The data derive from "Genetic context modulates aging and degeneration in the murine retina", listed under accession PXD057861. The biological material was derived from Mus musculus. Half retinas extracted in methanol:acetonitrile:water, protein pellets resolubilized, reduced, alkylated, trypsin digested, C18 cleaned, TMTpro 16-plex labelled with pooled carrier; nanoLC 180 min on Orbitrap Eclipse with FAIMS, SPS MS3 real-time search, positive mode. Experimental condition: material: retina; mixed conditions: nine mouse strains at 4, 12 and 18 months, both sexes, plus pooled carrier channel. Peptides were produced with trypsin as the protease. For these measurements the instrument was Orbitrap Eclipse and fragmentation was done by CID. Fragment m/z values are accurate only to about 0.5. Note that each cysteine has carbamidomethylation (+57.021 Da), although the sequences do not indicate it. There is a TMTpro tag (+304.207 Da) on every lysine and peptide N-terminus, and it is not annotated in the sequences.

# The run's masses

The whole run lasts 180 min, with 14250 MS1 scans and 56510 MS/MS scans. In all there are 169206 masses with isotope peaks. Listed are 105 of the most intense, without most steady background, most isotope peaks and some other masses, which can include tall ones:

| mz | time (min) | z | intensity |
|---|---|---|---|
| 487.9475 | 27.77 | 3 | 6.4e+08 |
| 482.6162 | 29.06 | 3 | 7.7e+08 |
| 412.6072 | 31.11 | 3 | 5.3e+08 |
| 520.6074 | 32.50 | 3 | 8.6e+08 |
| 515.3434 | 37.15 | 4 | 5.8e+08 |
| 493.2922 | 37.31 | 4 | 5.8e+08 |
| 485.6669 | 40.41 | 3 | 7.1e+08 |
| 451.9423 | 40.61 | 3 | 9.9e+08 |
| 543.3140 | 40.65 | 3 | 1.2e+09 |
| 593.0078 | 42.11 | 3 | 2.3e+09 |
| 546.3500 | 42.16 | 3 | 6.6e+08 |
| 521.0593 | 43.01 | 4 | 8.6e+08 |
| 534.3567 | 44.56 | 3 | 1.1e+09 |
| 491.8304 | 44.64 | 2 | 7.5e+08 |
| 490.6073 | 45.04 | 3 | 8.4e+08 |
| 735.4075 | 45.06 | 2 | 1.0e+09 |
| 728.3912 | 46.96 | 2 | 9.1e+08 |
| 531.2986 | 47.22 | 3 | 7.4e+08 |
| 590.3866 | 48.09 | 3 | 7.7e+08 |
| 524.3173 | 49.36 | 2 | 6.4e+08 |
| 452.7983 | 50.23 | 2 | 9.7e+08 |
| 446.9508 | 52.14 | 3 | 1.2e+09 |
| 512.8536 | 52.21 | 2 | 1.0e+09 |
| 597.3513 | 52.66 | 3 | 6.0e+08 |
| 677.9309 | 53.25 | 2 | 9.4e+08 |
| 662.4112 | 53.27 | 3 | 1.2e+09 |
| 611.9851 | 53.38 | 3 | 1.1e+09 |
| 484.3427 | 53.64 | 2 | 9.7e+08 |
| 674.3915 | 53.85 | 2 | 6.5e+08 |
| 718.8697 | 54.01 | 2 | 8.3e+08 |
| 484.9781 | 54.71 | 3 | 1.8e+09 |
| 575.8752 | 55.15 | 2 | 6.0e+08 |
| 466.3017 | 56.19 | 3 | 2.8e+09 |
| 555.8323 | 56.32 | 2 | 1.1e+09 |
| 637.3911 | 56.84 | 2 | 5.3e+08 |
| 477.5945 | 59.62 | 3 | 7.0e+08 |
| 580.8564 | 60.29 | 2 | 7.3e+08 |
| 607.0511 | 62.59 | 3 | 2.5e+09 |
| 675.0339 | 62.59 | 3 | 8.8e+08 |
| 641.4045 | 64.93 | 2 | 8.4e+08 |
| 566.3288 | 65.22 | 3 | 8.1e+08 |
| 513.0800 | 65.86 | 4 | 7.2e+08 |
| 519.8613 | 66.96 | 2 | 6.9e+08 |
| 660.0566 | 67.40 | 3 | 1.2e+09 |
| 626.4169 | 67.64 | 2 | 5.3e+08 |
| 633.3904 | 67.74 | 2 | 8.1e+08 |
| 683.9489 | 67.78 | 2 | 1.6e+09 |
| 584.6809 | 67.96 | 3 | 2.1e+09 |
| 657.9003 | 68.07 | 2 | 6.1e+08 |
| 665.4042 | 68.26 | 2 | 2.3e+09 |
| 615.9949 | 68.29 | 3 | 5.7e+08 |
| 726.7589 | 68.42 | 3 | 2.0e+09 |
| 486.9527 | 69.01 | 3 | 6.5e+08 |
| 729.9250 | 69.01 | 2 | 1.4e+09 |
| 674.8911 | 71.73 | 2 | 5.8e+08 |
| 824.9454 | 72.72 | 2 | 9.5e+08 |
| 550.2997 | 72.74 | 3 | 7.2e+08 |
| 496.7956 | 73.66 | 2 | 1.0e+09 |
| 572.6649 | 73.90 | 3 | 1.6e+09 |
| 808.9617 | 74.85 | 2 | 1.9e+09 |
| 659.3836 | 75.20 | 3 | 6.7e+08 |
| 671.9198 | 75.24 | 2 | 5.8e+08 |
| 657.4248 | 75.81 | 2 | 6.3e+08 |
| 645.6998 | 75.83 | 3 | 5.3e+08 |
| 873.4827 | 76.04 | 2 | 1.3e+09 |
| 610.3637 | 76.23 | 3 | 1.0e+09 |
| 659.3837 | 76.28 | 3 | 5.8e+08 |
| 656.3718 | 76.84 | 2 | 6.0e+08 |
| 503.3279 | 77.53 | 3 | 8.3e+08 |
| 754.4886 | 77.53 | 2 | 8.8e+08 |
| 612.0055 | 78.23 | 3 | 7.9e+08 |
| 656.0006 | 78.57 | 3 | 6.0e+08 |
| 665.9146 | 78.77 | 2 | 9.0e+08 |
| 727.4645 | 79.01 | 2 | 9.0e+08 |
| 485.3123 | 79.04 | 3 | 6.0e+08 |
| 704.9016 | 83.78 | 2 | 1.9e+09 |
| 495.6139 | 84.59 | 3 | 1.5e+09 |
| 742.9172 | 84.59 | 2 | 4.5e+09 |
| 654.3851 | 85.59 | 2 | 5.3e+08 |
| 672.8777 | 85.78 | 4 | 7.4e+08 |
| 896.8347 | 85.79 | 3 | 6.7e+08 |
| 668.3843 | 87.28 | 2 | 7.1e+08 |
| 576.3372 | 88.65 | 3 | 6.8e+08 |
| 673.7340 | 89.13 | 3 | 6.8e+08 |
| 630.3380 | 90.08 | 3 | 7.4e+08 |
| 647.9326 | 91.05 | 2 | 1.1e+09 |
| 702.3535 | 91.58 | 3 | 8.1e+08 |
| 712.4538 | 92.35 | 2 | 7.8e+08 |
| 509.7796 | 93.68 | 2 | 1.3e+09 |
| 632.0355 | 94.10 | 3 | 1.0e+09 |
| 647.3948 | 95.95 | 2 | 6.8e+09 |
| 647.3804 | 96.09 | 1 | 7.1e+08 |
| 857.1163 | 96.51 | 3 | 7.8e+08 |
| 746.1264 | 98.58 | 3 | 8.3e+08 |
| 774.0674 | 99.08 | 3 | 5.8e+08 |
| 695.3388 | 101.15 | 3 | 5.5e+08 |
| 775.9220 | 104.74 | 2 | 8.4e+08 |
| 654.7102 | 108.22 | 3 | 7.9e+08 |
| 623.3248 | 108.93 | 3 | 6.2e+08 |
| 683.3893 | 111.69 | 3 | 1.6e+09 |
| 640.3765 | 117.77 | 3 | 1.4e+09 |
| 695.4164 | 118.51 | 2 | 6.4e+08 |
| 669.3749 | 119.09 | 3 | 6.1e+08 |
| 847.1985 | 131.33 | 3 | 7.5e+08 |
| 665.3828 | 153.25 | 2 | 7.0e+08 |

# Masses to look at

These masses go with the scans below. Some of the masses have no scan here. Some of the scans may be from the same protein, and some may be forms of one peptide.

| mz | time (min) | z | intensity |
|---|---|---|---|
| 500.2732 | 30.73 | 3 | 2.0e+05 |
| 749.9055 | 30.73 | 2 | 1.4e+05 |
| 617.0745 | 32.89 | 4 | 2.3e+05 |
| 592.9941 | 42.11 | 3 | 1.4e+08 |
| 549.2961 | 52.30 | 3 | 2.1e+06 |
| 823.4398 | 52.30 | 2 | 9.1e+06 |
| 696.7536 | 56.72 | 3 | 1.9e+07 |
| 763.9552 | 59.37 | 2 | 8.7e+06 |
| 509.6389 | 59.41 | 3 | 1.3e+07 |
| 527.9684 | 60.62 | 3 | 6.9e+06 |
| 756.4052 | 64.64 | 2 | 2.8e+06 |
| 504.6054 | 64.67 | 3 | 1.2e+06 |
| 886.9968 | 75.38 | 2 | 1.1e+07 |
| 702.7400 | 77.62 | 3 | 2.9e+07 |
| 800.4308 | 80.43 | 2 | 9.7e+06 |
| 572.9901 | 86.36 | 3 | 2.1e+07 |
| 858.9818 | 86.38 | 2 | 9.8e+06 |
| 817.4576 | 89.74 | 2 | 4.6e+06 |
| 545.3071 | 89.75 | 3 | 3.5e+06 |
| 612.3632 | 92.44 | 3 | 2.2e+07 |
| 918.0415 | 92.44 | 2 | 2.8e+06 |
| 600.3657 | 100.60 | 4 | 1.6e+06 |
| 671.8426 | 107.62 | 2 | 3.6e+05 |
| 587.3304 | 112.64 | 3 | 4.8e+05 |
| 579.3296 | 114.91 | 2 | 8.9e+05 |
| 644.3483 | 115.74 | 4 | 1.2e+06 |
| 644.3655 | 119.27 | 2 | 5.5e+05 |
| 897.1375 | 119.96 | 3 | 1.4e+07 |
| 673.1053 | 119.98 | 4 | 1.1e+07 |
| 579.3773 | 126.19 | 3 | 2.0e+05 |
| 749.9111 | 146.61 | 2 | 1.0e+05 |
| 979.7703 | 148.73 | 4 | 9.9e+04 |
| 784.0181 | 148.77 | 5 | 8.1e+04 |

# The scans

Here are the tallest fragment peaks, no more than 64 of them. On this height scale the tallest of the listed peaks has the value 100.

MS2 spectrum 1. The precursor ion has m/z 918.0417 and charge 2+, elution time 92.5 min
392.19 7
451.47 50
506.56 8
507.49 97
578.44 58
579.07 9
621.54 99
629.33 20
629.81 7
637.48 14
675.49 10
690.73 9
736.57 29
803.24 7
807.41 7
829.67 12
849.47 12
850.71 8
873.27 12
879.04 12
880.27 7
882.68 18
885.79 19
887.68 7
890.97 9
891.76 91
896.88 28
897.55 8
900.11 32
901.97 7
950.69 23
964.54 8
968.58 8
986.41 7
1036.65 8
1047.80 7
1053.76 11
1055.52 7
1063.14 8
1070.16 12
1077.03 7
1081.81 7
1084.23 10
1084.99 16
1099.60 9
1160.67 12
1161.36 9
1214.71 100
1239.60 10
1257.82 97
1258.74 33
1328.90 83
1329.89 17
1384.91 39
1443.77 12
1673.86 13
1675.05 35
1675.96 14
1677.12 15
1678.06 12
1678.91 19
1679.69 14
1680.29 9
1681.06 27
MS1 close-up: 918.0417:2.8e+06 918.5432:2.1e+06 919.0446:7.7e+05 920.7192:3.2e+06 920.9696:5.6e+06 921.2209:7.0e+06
Matches:
- SDAPPLTLDGIK: 99%
Source protein: Acyl carrier protein, mitochondrial (Ndufab1, Q9CR21)
Identified fragments: 1214.71 b9 | 621.54 y3 | 507.49 b2 | 1257.82 y9 | 1328.90 y10 | 578.44 b3 | 451.47 y1 | 1384.91 b11 | 1258.74 y9 iso1 | 736.57 y4 | 950.69 y6 | 1329.89 y10 iso1 | 675.49 b4 | 1099.60 b8 | 968.58 b7-H2O | 1081.81 b8-H2O | 629.81 y9++

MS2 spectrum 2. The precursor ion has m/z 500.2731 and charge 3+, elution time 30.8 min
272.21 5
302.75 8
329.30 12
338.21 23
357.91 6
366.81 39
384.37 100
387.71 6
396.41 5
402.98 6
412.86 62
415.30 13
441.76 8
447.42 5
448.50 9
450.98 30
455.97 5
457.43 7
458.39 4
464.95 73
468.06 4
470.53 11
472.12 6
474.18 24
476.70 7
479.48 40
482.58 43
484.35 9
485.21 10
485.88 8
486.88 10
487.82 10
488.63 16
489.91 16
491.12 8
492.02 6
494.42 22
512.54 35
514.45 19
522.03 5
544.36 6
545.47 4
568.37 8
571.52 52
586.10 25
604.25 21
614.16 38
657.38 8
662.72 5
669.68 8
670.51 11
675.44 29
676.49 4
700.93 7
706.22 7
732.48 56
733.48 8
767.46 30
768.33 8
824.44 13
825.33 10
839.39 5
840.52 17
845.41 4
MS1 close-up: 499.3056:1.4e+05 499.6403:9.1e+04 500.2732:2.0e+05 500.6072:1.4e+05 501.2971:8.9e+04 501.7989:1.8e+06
Matches:
- GQGGAGPVGGQGPR: 99%
Source protein: Splicing factor, proline- and glutamine-rich (Sfpq, Q8VIJ6)
Identified fragments: 384.37 y8++ | 464.95 b8++ | 412.86 y9++ | 732.48 b6 | 571.52 y6 | 614.16 b12++ | 767.46 y8 | 675.44 b5 | 586.10 b11++ | 494.42 precursor-H2O+++ | 604.25 b4 | 514.45 y5 | 415.30 b7++ | 824.44 y9 | 329.30 y3 | 670.51 y7 | 484.35 b9-H2O++ | 448.50 y10++ | 733.48 b6 iso1 | 768.33 y8 iso1 | 657.38 b5-H2O | 457.43 y4 | 522.03 b10++ | 272.21 y2 | 676.49 b5 iso1

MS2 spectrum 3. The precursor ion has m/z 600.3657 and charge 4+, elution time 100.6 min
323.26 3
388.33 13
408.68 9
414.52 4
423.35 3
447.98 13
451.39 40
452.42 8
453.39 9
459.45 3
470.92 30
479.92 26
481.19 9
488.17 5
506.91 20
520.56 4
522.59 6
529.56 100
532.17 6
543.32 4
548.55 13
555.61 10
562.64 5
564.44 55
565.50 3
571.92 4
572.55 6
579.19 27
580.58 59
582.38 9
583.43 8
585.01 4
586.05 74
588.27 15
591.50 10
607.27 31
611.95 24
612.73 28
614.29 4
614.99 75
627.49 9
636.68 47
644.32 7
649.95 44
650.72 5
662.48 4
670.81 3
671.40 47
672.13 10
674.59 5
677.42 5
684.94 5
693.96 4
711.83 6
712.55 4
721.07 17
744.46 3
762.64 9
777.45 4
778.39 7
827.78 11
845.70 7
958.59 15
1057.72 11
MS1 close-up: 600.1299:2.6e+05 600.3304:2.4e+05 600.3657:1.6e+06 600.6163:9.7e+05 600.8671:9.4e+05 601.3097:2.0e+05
Matches:
- YLYTLVITDKEK: 99%
Source protein: Large ribosomal subunit protein eL38 (Rpl38, Q9JJI8)
Identified fragments: 529.56 b6++ | 614.99 y5++ | 586.05 b7++ | 580.58 y2 | 564.44 y4++ | 636.68 b8++ | 671.40 y6++ | 451.39 y1 | 506.91 y3++ | 721.07 y7++ | 958.59 b5 | 1057.72 b6 | 481.19 y7+++ | 627.49 b8-H2O++ | 452.42 y1 iso1 | 845.70 b4 | 693.96 b9++ | 744.46 b3

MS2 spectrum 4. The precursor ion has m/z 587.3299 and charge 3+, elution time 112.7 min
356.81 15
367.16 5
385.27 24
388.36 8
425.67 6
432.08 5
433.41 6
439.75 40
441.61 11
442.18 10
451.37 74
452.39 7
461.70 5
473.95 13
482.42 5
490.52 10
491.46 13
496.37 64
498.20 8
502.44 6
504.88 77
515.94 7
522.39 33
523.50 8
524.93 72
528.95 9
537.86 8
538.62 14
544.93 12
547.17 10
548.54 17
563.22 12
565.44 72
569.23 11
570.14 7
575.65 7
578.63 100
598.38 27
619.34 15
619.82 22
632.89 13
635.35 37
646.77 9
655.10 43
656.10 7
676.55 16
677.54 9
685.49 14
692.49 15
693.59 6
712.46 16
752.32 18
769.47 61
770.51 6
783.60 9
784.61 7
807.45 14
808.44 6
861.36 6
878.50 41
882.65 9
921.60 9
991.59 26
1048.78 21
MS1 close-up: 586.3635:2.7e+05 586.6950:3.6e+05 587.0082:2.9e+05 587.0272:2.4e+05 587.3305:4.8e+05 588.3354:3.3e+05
Matches:
- SGWGWLGFNK: 99%
Source protein: Superoxide dismutase [Mn], mitochondrial (Sod2, P09671)
Identified fragments: 451.37 y1 | 565.44 y2 | 524.93 b7++ | 496.37 b6++ | 769.47 y4 | 878.50 b5 | 439.75 b5++ | 635.35 b3 | 598.38 b8++ | 991.59 b6 | 385.27 y4++ | 712.46 y3 | 356.81 y3++ | 692.49 b4 | 882.65 y5 | 515.94 b7-H2O++ | 452.39 y1 iso1 | 770.51 y4 iso1 | 693.59 b4 iso1

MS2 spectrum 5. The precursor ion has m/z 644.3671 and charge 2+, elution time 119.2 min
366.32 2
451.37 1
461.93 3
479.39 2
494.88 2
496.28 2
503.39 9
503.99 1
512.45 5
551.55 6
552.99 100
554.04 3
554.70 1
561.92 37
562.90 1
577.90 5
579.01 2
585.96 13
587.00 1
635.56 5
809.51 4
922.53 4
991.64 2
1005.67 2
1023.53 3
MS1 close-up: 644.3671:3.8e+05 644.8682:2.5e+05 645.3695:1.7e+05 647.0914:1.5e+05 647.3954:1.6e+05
Matches:
- GYGAGVITVF: 90%
Source protein: ADP-ribosylhydrolase ARH3 (Adprs, Q8CG72)
Identified fragments: 922.53 b7 | 809.51 b6 | 1023.53 b8 | 479.39 y4 | 366.32 y3

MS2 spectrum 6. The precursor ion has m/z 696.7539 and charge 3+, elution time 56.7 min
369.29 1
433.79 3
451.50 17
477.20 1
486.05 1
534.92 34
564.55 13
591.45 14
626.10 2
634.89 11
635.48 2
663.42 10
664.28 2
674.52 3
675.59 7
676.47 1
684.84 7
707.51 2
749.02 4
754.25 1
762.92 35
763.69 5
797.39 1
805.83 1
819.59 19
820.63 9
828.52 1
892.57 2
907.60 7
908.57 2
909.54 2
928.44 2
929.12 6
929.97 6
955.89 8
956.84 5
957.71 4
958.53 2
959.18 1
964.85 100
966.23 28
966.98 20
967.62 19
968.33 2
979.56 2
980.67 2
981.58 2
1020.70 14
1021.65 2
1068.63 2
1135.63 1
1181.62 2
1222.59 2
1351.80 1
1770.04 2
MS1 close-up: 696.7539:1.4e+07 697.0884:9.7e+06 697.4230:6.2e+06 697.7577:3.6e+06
Matches:
- KESDLSGAQIK: 99%
Source protein: Lamin-B1 (Lmnb1, P14733)
Identified fragments: 762.92 b9++ | 534.92 b4++ | 819.59 b10++ | 451.50 y1 | 591.45 b5++ | 1020.70 y7 | 564.55 y2 | 634.89 b6++ | 663.42 b7++ | 907.60 y6 | 675.59 y3-NH3 | 433.79 b2++ | 674.52 y3-H2O | 908.57 y6 iso1 | 1021.65 y7 iso1 | 676.47 y3-NH3 iso1 | 1351.80 y10

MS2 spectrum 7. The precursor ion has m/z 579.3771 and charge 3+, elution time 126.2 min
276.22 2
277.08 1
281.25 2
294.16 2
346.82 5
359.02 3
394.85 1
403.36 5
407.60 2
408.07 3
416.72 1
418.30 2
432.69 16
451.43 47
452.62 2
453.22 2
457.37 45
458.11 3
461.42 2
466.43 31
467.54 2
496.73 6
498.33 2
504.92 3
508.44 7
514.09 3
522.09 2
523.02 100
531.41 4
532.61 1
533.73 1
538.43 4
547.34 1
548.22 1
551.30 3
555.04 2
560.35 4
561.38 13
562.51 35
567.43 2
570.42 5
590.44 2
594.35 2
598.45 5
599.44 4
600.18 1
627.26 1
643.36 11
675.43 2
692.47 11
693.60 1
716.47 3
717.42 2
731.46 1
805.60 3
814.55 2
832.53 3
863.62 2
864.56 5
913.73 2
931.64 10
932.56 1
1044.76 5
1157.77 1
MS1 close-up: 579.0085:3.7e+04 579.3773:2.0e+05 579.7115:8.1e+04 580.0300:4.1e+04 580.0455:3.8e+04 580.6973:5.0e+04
Matches:
- LAELTVLLQK: 99%
Source protein: SUN domain-containing protein 1 (Sun1, Q9D666)
Identified fragments: 523.02 b7++ | 451.43 y1 | 457.37 b6-H2O++ | 562.51 y2-NH3 | 466.43 b6++ | 561.38 y2-H2O | 692.47 y3 | 643.36 b9++ | 931.64 b6 | 570.42 b8-H2O++ | 346.82 y3++ | 1044.76 b7 | 403.36 y4++ | 514.09 b7-H2O++ | 408.07 b5-H2O++ | 832.53 b5 | 805.60 y4 | 814.55 b5-H2O | 452.62 y1 iso1 | 932.56 b6 iso1 | 693.60 y3 iso1

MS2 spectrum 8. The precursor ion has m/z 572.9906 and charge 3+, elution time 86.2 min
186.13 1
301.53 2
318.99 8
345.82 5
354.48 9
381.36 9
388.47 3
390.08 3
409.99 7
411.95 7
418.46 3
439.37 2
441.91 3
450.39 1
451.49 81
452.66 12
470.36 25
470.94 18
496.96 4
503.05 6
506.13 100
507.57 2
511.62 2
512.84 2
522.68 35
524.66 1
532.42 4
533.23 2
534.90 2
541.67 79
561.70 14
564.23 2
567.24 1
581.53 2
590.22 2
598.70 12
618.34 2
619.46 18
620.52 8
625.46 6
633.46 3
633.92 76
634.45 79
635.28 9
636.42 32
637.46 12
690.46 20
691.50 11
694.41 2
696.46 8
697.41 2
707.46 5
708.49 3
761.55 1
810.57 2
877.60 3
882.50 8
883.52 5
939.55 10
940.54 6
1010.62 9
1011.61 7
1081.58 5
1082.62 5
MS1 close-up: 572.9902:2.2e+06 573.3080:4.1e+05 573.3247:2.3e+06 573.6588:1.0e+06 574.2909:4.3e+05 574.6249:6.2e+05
Matches:
- YLDWGAANAK: 99%
Source protein: Gamma-crystallin B (Crygb, P04344)
Identified fragments: 506.13 b6++ | 451.49 y1 | 541.67 b7++ | 633.92 b9++ | 636.42 y3 | 470.36 b5++ | 690.46 y4-NH3 | 619.46 y3-NH3 | 452.66 y1 iso1 | 598.70 b8++ | 637.46 y3 iso1 | 691.50 y4-NH3 iso1 | 939.55 b5 | 354.48 y4++ | 1010.62 b6 | 882.50 b4 | 620.52 y3-NH3 iso1 | 696.46 b3 | 1011.61 b6 iso1 | 940.54 b5 iso1 | 883.52 b4 iso1 | 707.46 y4 | 1081.58 b7 | 496.96 b6-H2O++ | 532.42 b7-H2O++ | 418.46 y6++ | 708.49 y4 iso1 | 697.41 b3 iso1 | 581.53 b2

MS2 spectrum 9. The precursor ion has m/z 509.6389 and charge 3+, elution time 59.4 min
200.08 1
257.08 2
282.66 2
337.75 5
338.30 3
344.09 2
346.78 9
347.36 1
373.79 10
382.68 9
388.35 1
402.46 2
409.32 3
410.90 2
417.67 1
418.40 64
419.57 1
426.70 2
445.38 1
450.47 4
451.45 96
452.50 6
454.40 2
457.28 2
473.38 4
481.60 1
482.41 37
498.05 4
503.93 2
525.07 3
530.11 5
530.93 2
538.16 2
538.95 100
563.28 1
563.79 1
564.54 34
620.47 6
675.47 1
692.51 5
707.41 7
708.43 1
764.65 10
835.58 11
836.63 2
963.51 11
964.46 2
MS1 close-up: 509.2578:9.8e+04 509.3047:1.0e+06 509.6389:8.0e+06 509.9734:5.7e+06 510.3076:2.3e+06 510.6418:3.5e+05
Against scan 6, the neutral mass is about 561.35 Da lighter. Shared peaks include scan 6's y1 and y2. Moved by the same mass, divided by the ion's charge: scan 6's b9++ to 482.41 (b7++ here), b10++ to 538.95 (b8++ here).
Matches:
- SDLSGAQIK: 99%
Source protein: Lamin-B1 (Lmnb1, P14733)
Identified fragments: 538.95 b8++ | 451.45 y1 | 418.40 b6++ | 482.41 b7++ | 564.54 y2 | 963.51 b7 | 835.58 b6 | 373.79 b5-H2O++ or y4-NH3++ | 764.65 b5 | 346.78 y3++ | 382.68 y4++ or b5++ | 707.41 b4 | 452.50 y1 iso1 | 620.47 b3 | 530.11 b8-H2O++ | 692.51 y3 | 473.38 b7-H2O++ | 409.32 b6-H2O++ | 410.90 y5++ | 964.46 b7 iso1 | 836.63 b6 iso1 | 708.43 b4 iso1

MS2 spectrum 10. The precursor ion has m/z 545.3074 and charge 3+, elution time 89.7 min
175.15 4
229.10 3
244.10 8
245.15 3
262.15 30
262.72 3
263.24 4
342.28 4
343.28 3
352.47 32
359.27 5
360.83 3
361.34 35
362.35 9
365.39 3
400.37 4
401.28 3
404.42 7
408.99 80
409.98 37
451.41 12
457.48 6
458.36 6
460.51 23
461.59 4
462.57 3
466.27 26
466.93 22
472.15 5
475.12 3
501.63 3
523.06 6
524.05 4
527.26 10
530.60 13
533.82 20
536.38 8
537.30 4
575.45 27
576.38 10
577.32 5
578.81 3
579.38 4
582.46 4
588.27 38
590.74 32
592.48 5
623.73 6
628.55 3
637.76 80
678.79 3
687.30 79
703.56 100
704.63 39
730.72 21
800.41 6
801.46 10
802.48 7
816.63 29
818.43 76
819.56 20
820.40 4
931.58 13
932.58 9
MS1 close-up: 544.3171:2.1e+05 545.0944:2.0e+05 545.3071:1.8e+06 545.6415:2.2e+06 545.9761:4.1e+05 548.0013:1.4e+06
Matches:
- VGELLDQDVVSR: 99%
Source protein: ADP-ribosylhydrolase ARH3 (Adprs, Q8CG72)
Identified fragments: 703.56 b4 or y6 | 408.99 b5++ | 637.76 b9++ | 687.30 b10++ | 818.43 y7 | 588.27 b8++ | 361.34 y3 | 352.47 y6++ | 262.15 y2 | 816.63 b5 | 575.45 y5 | 466.27 y8++ or b6++ | 460.51 y4 | 730.72 b11++ | 819.56 y7 iso1 | 931.58 y8 or b6 | 530.60 b7++ | 576.38 y5 iso1 | 801.46 y7-NH3 | 362.35 y3 iso1 | 244.10 y2-H2O | 802.48 y7-NH3 iso1 | 404.42 b1 | 523.06 y9++ | 175.15 y1

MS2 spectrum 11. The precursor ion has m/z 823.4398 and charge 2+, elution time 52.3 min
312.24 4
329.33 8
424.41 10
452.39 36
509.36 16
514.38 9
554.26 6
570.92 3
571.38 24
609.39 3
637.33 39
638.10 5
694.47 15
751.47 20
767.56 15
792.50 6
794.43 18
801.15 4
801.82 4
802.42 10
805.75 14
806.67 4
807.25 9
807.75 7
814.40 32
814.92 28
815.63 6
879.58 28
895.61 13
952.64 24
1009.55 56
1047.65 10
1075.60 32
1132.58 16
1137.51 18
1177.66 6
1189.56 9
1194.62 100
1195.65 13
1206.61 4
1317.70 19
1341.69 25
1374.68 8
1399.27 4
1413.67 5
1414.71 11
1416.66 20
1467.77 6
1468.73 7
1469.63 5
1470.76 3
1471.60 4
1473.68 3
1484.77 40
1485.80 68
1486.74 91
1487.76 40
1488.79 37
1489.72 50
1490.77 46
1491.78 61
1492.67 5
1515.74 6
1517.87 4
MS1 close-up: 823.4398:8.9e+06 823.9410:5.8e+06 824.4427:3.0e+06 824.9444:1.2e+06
Compared with scan 2, the neutral mass is about 147.07 Da heavier. The peaks in common include that scan's y3, y5, y6 and y8. Shifted by that mass: scan 2's b4 to 751.47 (b5 here), b6 to 879.58 (b7 here).
Matches:
- FGQGGAGPVGGQGPR: 99%
Source protein: Splicing factor, proline- and glutamine-rich (Sfpq, Q8VIJ6)
Identified fragments: 1194.62 y14 | 1009.55 y12 | 637.33 b3 | 452.39 b1 | 814.40 precursor-H2O++ | 1075.60 b9 | 879.58 b7 | 571.38 y6 | 952.64 y11 | 751.47 b5 | 1317.70 b12 | 794.43 a6 | 1137.51 y13 | 1132.58 b10 | 509.36 b2 | 767.56 y8 | 694.47 b4 | 895.61 y10 | 1195.65 y14 iso1 | 1047.65 a9 | 424.41 a1 | 1189.56 b11 | 514.38 y5 | 329.33 y3 | 1374.68 b13 | 554.26 y6-NH3 | 1177.66 y14-NH3 | 1471.60 b14 | 312.24 y3-NH3 | 609.39 a3

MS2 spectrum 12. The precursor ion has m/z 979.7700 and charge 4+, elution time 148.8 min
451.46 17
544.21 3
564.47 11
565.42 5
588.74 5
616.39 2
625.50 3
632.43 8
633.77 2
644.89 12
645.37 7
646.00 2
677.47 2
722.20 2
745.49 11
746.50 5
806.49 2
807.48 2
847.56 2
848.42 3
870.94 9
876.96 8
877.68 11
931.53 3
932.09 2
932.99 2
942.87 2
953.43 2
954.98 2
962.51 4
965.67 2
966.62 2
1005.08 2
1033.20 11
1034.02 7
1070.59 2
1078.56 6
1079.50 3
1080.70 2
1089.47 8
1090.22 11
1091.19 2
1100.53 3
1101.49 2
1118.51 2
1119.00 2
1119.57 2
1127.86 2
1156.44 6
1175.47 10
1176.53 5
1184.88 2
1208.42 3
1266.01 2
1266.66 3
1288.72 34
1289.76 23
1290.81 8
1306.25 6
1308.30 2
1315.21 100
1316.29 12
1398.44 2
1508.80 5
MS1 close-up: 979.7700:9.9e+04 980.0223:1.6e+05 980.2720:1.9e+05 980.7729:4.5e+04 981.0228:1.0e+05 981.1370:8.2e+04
Matches:
- LTIIGEEDLPPGEVDQELIEDGQWEEILK: 90%
Source protein: 3'(2'),5'-bisphosphate nucleotidase 1 (Bpnt1, Q9Z0S1)
Identified fragments: 1288.72 b9 | 1289.76 b9 iso1 | 451.46 y1 | 644.89 b9++ or y8-H2O++ | 564.47 y2 | 745.49 b4 | 1175.47 b8 | 632.43 b3 | 1176.53 b8 iso1 | 746.50 b4 iso1 | 565.42 y2 iso1 | 931.53 b6 | 625.50 y7++ | 806.49 y4 | 1070.59 b17++

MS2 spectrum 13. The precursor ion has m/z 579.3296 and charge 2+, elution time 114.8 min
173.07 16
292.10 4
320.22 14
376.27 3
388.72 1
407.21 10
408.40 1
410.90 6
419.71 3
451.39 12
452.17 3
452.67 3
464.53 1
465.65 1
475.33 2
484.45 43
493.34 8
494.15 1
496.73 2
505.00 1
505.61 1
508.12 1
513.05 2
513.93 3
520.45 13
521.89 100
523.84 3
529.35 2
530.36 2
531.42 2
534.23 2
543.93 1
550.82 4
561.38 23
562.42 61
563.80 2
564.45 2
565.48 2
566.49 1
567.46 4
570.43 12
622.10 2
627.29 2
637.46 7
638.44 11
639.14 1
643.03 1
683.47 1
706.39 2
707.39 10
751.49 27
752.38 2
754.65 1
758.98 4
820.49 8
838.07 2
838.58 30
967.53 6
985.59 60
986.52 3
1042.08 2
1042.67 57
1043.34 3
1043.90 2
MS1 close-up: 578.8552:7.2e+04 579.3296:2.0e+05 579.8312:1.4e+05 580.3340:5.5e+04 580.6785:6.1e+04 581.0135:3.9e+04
Matches:
- VAYISFGP: 99%
Source protein: Large ribosomal subunit protein eL14 (Rpl14, Q9CR57)
Identified fragments: 985.59 b6 | 1042.67 b7 | 838.58 b5 | 751.49 b4 | 173.07 y2 | 320.22 y3 | 520.45 y5 | 570.43 precursor-H2O++ | 638.44 b3 | 407.21 y4 | 820.49 b5-H2O | 967.53 b6-H2O | 376.27 a1 | 986.52 b6 iso1 | 475.33 b2 | 752.38 b4 iso1 | 408.40 y4 iso1

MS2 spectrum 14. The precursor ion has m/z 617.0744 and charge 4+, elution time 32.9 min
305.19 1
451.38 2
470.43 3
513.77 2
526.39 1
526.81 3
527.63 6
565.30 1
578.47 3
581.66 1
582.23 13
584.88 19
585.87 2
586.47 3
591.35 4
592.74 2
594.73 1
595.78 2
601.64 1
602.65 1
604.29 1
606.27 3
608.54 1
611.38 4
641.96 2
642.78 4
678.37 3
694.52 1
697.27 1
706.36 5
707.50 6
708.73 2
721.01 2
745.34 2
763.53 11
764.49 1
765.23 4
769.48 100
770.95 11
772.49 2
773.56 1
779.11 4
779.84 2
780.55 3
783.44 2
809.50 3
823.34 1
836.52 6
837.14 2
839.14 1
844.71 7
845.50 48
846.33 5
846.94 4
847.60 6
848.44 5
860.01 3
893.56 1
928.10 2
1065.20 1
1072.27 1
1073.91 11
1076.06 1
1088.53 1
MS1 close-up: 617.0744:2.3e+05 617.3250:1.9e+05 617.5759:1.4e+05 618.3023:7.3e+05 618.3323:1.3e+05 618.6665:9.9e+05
Matches:
- AKEDETEDRGDCK: 99%
Source protein: TP53-binding protein 1 (Tp53bp1, P70399)
Identified fragments: 582.23 b5-H2O++ | 763.53 b8++ | 707.50 y9++ | 706.36 b7++ | 642.78 y8++ | 591.35 b5++ | 611.38 y2 | 780.55 a2 | 783.44 y4 | 641.96 b6++ | 451.38 y1 | 928.10 b11++

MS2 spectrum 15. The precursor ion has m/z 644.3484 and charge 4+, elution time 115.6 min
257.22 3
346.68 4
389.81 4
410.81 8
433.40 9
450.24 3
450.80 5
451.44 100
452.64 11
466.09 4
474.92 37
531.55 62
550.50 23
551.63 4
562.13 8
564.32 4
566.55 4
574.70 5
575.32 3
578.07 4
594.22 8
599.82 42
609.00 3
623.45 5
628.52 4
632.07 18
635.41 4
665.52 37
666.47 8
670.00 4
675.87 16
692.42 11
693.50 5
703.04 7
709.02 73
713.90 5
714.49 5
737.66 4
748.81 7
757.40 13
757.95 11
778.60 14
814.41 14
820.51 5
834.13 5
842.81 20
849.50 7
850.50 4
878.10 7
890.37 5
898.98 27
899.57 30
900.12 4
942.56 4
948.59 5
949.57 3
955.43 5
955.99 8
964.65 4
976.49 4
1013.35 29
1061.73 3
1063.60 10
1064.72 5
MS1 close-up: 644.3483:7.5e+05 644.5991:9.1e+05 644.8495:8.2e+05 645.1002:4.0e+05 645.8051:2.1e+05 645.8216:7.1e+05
Matches:
- QMQQQLSDYEQLLDVK: 99%
Source protein: Lamin-B1 (Lmnb1, P14733)
Identified fragments: 451.44 y1 | 531.55 b6++ | 665.52 y3 | 474.92 b5++ | 1013.35 b14++ | 898.98 b12++ | 550.50 y2 | 842.81 b11++ | 778.60 y4 | 814.41 y11++ | 757.40 y10++ | 452.64 y1 iso1 | 692.42 b3 | 433.40 b1 | 666.47 y3 iso1 | 878.10 y12++ | 693.50 b3 iso1 | 623.45 b8-H2O++ | 948.59 b5 | 820.51 b4 | 389.81 y4++ | 551.63 y2 iso1 | 564.32 b2 | 1061.73 b6 | 949.57 b5 iso1

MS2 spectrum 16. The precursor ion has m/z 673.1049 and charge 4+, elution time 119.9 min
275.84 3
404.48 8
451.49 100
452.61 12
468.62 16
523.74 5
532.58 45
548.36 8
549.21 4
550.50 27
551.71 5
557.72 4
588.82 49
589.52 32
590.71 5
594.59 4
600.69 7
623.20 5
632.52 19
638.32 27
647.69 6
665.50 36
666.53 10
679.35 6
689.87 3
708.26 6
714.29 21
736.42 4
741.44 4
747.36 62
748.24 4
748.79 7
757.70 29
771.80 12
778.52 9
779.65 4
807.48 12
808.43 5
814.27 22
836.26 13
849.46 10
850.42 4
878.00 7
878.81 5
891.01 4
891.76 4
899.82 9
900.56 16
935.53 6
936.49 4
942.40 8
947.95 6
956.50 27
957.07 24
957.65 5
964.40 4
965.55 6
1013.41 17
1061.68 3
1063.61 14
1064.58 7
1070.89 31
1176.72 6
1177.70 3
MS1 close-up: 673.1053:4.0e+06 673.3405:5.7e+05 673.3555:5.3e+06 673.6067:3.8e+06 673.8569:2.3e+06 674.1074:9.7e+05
Compared with scan 15, the neutral mass is about 115.03 Da heavier. Shared peaks include that scan's y1, y2, y3, y4, y10++, y11++ and y12++. Moved by the same mass: that scan's b1 to 548.36 (b2 here), b2 to 679.35 (b3 here), b3 to 807.48 (b4 here), b4 to 935.53 (b5 here), b5 to 1063.61 (b6 here).
Matches:
- DQMQQQLSDYEQLLDVK: 99%
Source protein: Lamin-B1 (Lmnb1, P14733)
Identified fragments: 451.49 y1 | 588.82 b7++ | 532.58 b6++ or y2-H2O | 665.50 y3 | 1070.89 b15++ | 757.70 y10++ | 956.50 b13++ | 550.50 y2 | 814.27 y11++ | 714.29 y9++ | 632.52 b8++ | 1013.41 b14++ | 1063.61 b6 | 836.26 b11++ | 771.80 b10++ | 452.61 y1 iso1 | 807.48 b4 | 666.53 y3 iso1 | 778.52 y4 | 899.82 b12++ | 548.36 b2 | 942.40 y13++ | 404.48 b4++ | 1064.58 b6 iso1 | 878.00 y12++ | 1176.72 b7 | 935.53 b5 | 679.35 b3 | 808.43 b4 iso1 | 891.01 b12-H2O++ | 936.49 b5 iso1 | 779.65 y4 iso1 | 891.76 y5 | 549.21 b2 iso1 | 275.84 y2++ | 1061.68 b15-H2O++ | 689.87 b9++ | 1177.70 b7 iso1

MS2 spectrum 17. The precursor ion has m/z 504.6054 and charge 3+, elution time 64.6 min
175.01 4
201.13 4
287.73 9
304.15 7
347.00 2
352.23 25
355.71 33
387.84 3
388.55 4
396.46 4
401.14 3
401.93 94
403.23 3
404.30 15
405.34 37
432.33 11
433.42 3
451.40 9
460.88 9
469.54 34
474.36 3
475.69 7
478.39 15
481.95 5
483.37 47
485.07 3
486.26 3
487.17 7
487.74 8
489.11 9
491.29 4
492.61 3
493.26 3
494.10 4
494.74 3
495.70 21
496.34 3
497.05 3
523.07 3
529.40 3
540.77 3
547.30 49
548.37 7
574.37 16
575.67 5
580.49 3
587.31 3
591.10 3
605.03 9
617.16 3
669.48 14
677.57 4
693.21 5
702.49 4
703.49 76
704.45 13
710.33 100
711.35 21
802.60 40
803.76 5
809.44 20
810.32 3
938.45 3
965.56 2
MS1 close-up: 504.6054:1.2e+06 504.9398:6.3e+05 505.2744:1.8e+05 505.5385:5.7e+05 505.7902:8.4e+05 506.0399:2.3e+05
Matches:
- VVAEVYDQER: 99%
Source protein: Poly(U)-binding-splicing factor PUF60 (Puf60, Q3UEB3)
Identified fragments: 710.33 y5 | 401.93 b5++ | 703.49 b4 | 547.30 y4 | 483.37 b6++ | 802.60 b5 | 405.34 y6++ | 469.54 y7++ | 355.71 y5++ | 352.23 b4++ | 711.35 y5 iso1 | 809.44 y6 | 574.37 b3 | 404.30 b1 | 669.48 b9++ | 704.45 b4 iso1 | 432.33 y3 | 287.73 b3++ | 460.88 y7-H2O++ | 605.03 b8++ | 548.37 y4 iso1 | 304.15 y2 | 803.76 b5 iso1 | 810.32 y6 iso1 | 938.45 y7 | 433.42 y3 iso1 | 965.56 b6

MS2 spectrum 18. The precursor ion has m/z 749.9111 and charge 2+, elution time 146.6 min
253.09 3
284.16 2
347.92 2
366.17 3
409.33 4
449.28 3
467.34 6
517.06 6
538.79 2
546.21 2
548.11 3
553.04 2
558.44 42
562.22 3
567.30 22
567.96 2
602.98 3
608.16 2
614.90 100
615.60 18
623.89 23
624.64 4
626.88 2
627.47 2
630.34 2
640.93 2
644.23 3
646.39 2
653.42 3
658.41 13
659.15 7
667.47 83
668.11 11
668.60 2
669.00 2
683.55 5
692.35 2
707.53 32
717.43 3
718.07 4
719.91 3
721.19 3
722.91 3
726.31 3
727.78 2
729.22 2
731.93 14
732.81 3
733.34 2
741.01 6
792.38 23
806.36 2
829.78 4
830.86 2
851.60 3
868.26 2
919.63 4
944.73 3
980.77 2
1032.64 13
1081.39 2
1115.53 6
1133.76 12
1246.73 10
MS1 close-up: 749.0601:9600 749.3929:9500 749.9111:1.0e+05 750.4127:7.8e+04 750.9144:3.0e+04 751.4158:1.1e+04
Matches:
- LTGMPDLTLSF: 99%
Source protein: AP-3 complex subunit mu-2 (Ap3m2, Q8R2R9)
Identified fragments: 558.44 b3-H2O | 707.53 b4 | 792.38 y7 | 1032.64 b7 | 1133.76 b8 | 1246.73 b9 | 467.34 y4 | 741.01 precursor-H2O++ | 919.63 b6 | 253.09 y2 | 366.17 y3 | 449.28 y4-H2O

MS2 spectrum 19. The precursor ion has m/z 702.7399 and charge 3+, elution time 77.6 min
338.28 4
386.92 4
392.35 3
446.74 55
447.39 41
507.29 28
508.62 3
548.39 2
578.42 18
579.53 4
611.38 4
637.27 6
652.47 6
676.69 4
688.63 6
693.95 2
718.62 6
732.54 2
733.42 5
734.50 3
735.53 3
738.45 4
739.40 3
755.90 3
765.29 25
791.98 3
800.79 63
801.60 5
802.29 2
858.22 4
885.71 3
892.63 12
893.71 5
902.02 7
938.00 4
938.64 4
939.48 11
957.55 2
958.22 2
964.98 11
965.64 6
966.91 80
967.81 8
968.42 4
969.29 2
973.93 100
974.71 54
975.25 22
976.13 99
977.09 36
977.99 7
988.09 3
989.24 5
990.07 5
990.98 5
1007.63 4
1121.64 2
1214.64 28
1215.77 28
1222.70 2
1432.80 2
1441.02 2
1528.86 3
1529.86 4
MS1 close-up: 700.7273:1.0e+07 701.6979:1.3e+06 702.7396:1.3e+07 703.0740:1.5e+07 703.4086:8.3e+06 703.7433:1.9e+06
Relative to scan 1, this peptide measures about 271.13 Da heavier. Recurring here: that scan's b2, b3 and b9. Moved by the same mass, divided by the ion's charge: that scan's y3 to 892.63 (y5 here), y4 to 1007.63 (y6 here), y9 to 1528.86 (y11 here), y9++ to 765.29 (y11++ here).
Matches:
- SDAPPLTLDGIKDR: 99%
Source protein: Acyl carrier protein, mitochondrial (Ndufab1, Q9CR21)
Identified fragments: 966.91 b13++ | 800.79 y12++ | 446.74 y5++ | 1214.64 b9 | 507.29 b2 | 765.29 y11++ | 578.42 b3 | 892.63 y5 | 893.71 y5 iso1 | 858.22 y13++ | 1007.63 y6 | 611.38 y8++ | 579.53 b3 iso1 | 392.35 b1 | 885.71 b6 | 1528.86 y11

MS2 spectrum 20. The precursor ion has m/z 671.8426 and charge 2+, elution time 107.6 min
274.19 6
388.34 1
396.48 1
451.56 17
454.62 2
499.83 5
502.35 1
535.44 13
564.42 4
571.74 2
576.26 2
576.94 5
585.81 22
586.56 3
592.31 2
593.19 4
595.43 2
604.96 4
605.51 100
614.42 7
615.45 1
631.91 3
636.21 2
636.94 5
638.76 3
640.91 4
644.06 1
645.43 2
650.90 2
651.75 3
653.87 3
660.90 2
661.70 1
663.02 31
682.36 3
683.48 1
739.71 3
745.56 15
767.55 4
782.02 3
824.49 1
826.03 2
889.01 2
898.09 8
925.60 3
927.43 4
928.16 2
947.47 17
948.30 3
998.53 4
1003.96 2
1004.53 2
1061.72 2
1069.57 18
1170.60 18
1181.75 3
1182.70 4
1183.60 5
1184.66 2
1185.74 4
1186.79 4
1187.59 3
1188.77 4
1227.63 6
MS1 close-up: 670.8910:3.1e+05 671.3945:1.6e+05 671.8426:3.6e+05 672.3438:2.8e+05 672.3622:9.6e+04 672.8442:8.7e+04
Matches:
- YWLCAATGP: 99%
Source protein: Small ribosomal subunit protein RACK1 (Rack1, P68040)
Identified fragments: 663.02 precursor-H2O++ | 1069.57 b6 | 1170.60 b7 | 1227.63 b8 | 274.19 y3 | 767.55 b3 | 927.43 b4 | 998.53 b5 | 576.26 y6

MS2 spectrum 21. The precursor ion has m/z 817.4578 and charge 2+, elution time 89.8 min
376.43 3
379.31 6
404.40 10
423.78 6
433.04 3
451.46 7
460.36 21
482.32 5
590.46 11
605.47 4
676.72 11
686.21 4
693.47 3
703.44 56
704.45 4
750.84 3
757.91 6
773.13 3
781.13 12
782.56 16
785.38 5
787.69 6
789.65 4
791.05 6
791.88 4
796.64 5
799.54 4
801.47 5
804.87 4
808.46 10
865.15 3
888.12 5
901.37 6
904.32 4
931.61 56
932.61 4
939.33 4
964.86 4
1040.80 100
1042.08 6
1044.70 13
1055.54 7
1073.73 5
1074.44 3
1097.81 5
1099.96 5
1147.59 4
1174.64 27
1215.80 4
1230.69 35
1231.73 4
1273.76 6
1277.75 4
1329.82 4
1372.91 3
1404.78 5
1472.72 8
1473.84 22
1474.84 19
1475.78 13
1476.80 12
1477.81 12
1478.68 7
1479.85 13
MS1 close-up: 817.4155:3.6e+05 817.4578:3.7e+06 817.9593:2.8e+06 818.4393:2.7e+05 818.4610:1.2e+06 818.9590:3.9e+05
Matches:
- VGELLDQDVVSR: 99%
Source protein: ADP-ribosylhydrolase ARH3 (Adprs, Q8CG72)
Identified fragments: 703.44 y6 or b4 | 931.61 y8 or b6 | 1230.69 y11 | 1174.64 b8 | 460.36 y4 | 1044.70 y9 | 590.46 b3 | 404.40 b1 | 808.46 precursor-H2O++ | 1273.76 b9 | 801.47 y7-NH3 | 1231.73 y11 iso1 | 376.43 a1 | 1372.91 b10

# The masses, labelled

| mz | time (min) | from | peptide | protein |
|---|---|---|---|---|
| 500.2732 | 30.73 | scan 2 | GQGGAGPVGGQGPR | Sfpq |
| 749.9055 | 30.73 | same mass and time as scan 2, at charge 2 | GQGGAGPVGGQGPR | Sfpq |
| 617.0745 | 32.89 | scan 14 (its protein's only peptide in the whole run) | AKEDETEDRGDCK | Tp53bp1 (rests on one peptide) |
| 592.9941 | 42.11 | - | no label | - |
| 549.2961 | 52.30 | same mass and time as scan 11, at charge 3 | FGQGGAGPVGGQGPR | Sfpq |
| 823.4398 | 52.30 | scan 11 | FGQGGAGPVGGQGPR | Sfpq |
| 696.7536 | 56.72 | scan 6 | KESDLSGAQIK | Lmnb1 |
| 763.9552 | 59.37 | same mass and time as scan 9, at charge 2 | SDLSGAQIK | Lmnb1 |
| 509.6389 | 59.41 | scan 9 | SDLSGAQIK | Lmnb1 |
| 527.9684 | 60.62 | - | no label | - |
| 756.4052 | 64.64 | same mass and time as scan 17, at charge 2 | VVAEVYDQER | Puf60 |
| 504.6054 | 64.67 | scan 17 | VVAEVYDQER | Puf60 |
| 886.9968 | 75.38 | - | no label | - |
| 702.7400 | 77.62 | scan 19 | SDAPPLTLDGIKDR | Ndufab1 |
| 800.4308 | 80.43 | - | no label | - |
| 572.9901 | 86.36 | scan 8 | YLDWGAANAK | Crygb |
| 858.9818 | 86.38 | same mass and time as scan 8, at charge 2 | YLDWGAANAK | Crygb |
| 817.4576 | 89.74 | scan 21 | VGELLDQDVVSR | Adprs |
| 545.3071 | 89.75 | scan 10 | VGELLDQDVVSR | Adprs |
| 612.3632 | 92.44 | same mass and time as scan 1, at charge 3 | SDAPPLTLDGIK | Ndufab1 |
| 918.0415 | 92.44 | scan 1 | SDAPPLTLDGIK | Ndufab1 |
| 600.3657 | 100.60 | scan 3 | YLYTLVITDKEK | Rpl38 |
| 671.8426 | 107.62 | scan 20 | YWLCAATGP | Rack1 |
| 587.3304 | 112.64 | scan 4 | SGWGWLGFNK | Sod2 |
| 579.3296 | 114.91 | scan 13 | VAYISFGP | Rpl14 |
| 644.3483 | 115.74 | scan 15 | QMQQQLSDYEQLLDVK | Lmnb1 |
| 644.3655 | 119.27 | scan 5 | GYGAGVITVF | Adprs |
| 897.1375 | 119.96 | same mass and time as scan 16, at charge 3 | DQMQQQLSDYEQLLDVK | Lmnb1 |
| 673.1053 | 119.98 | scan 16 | DQMQQQLSDYEQLLDVK | Lmnb1 |
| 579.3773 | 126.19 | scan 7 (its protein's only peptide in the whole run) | LAELTVLLQK | Sun1 (rests on one peptide) |
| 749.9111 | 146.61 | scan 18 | LTGMPDLTLSF | Ap3m2 |
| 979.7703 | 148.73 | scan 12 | LTIIGEEDLPPGEVDQELIEDGQWEEILK | Bpnt1 |
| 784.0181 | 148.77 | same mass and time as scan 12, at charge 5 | LTIIGEEDLPPGEVDQELIEDGQWEEILK | Bpnt1 |

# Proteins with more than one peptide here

- Scans 1 and 19: 2 peptides of Acyl carrier protein, mitochondrial (Ndufab1, Q9CR21). These scans cover residues 69-82 of its 156 residues.
- Scans 2 and 11: 2 peptides of Splicing factor, proline- and glutamine-rich (Sfpq, Q8VIJ6). These scans cover residues 659-673 of its 699 residues.
- Scans 5, 10 and 21: 2 peptides of ADP-ribosylhydrolase ARH3 (Adprs, Q8CG72). These scans cover residues 121-130 and 255-266 of its 370 residues.
- Scans 6, 9, 15 and 16: 4 peptides of Lamin-B1 (Lmnb1, P14733). These scans cover residues 125-135 and 352-368 of its 588 residues.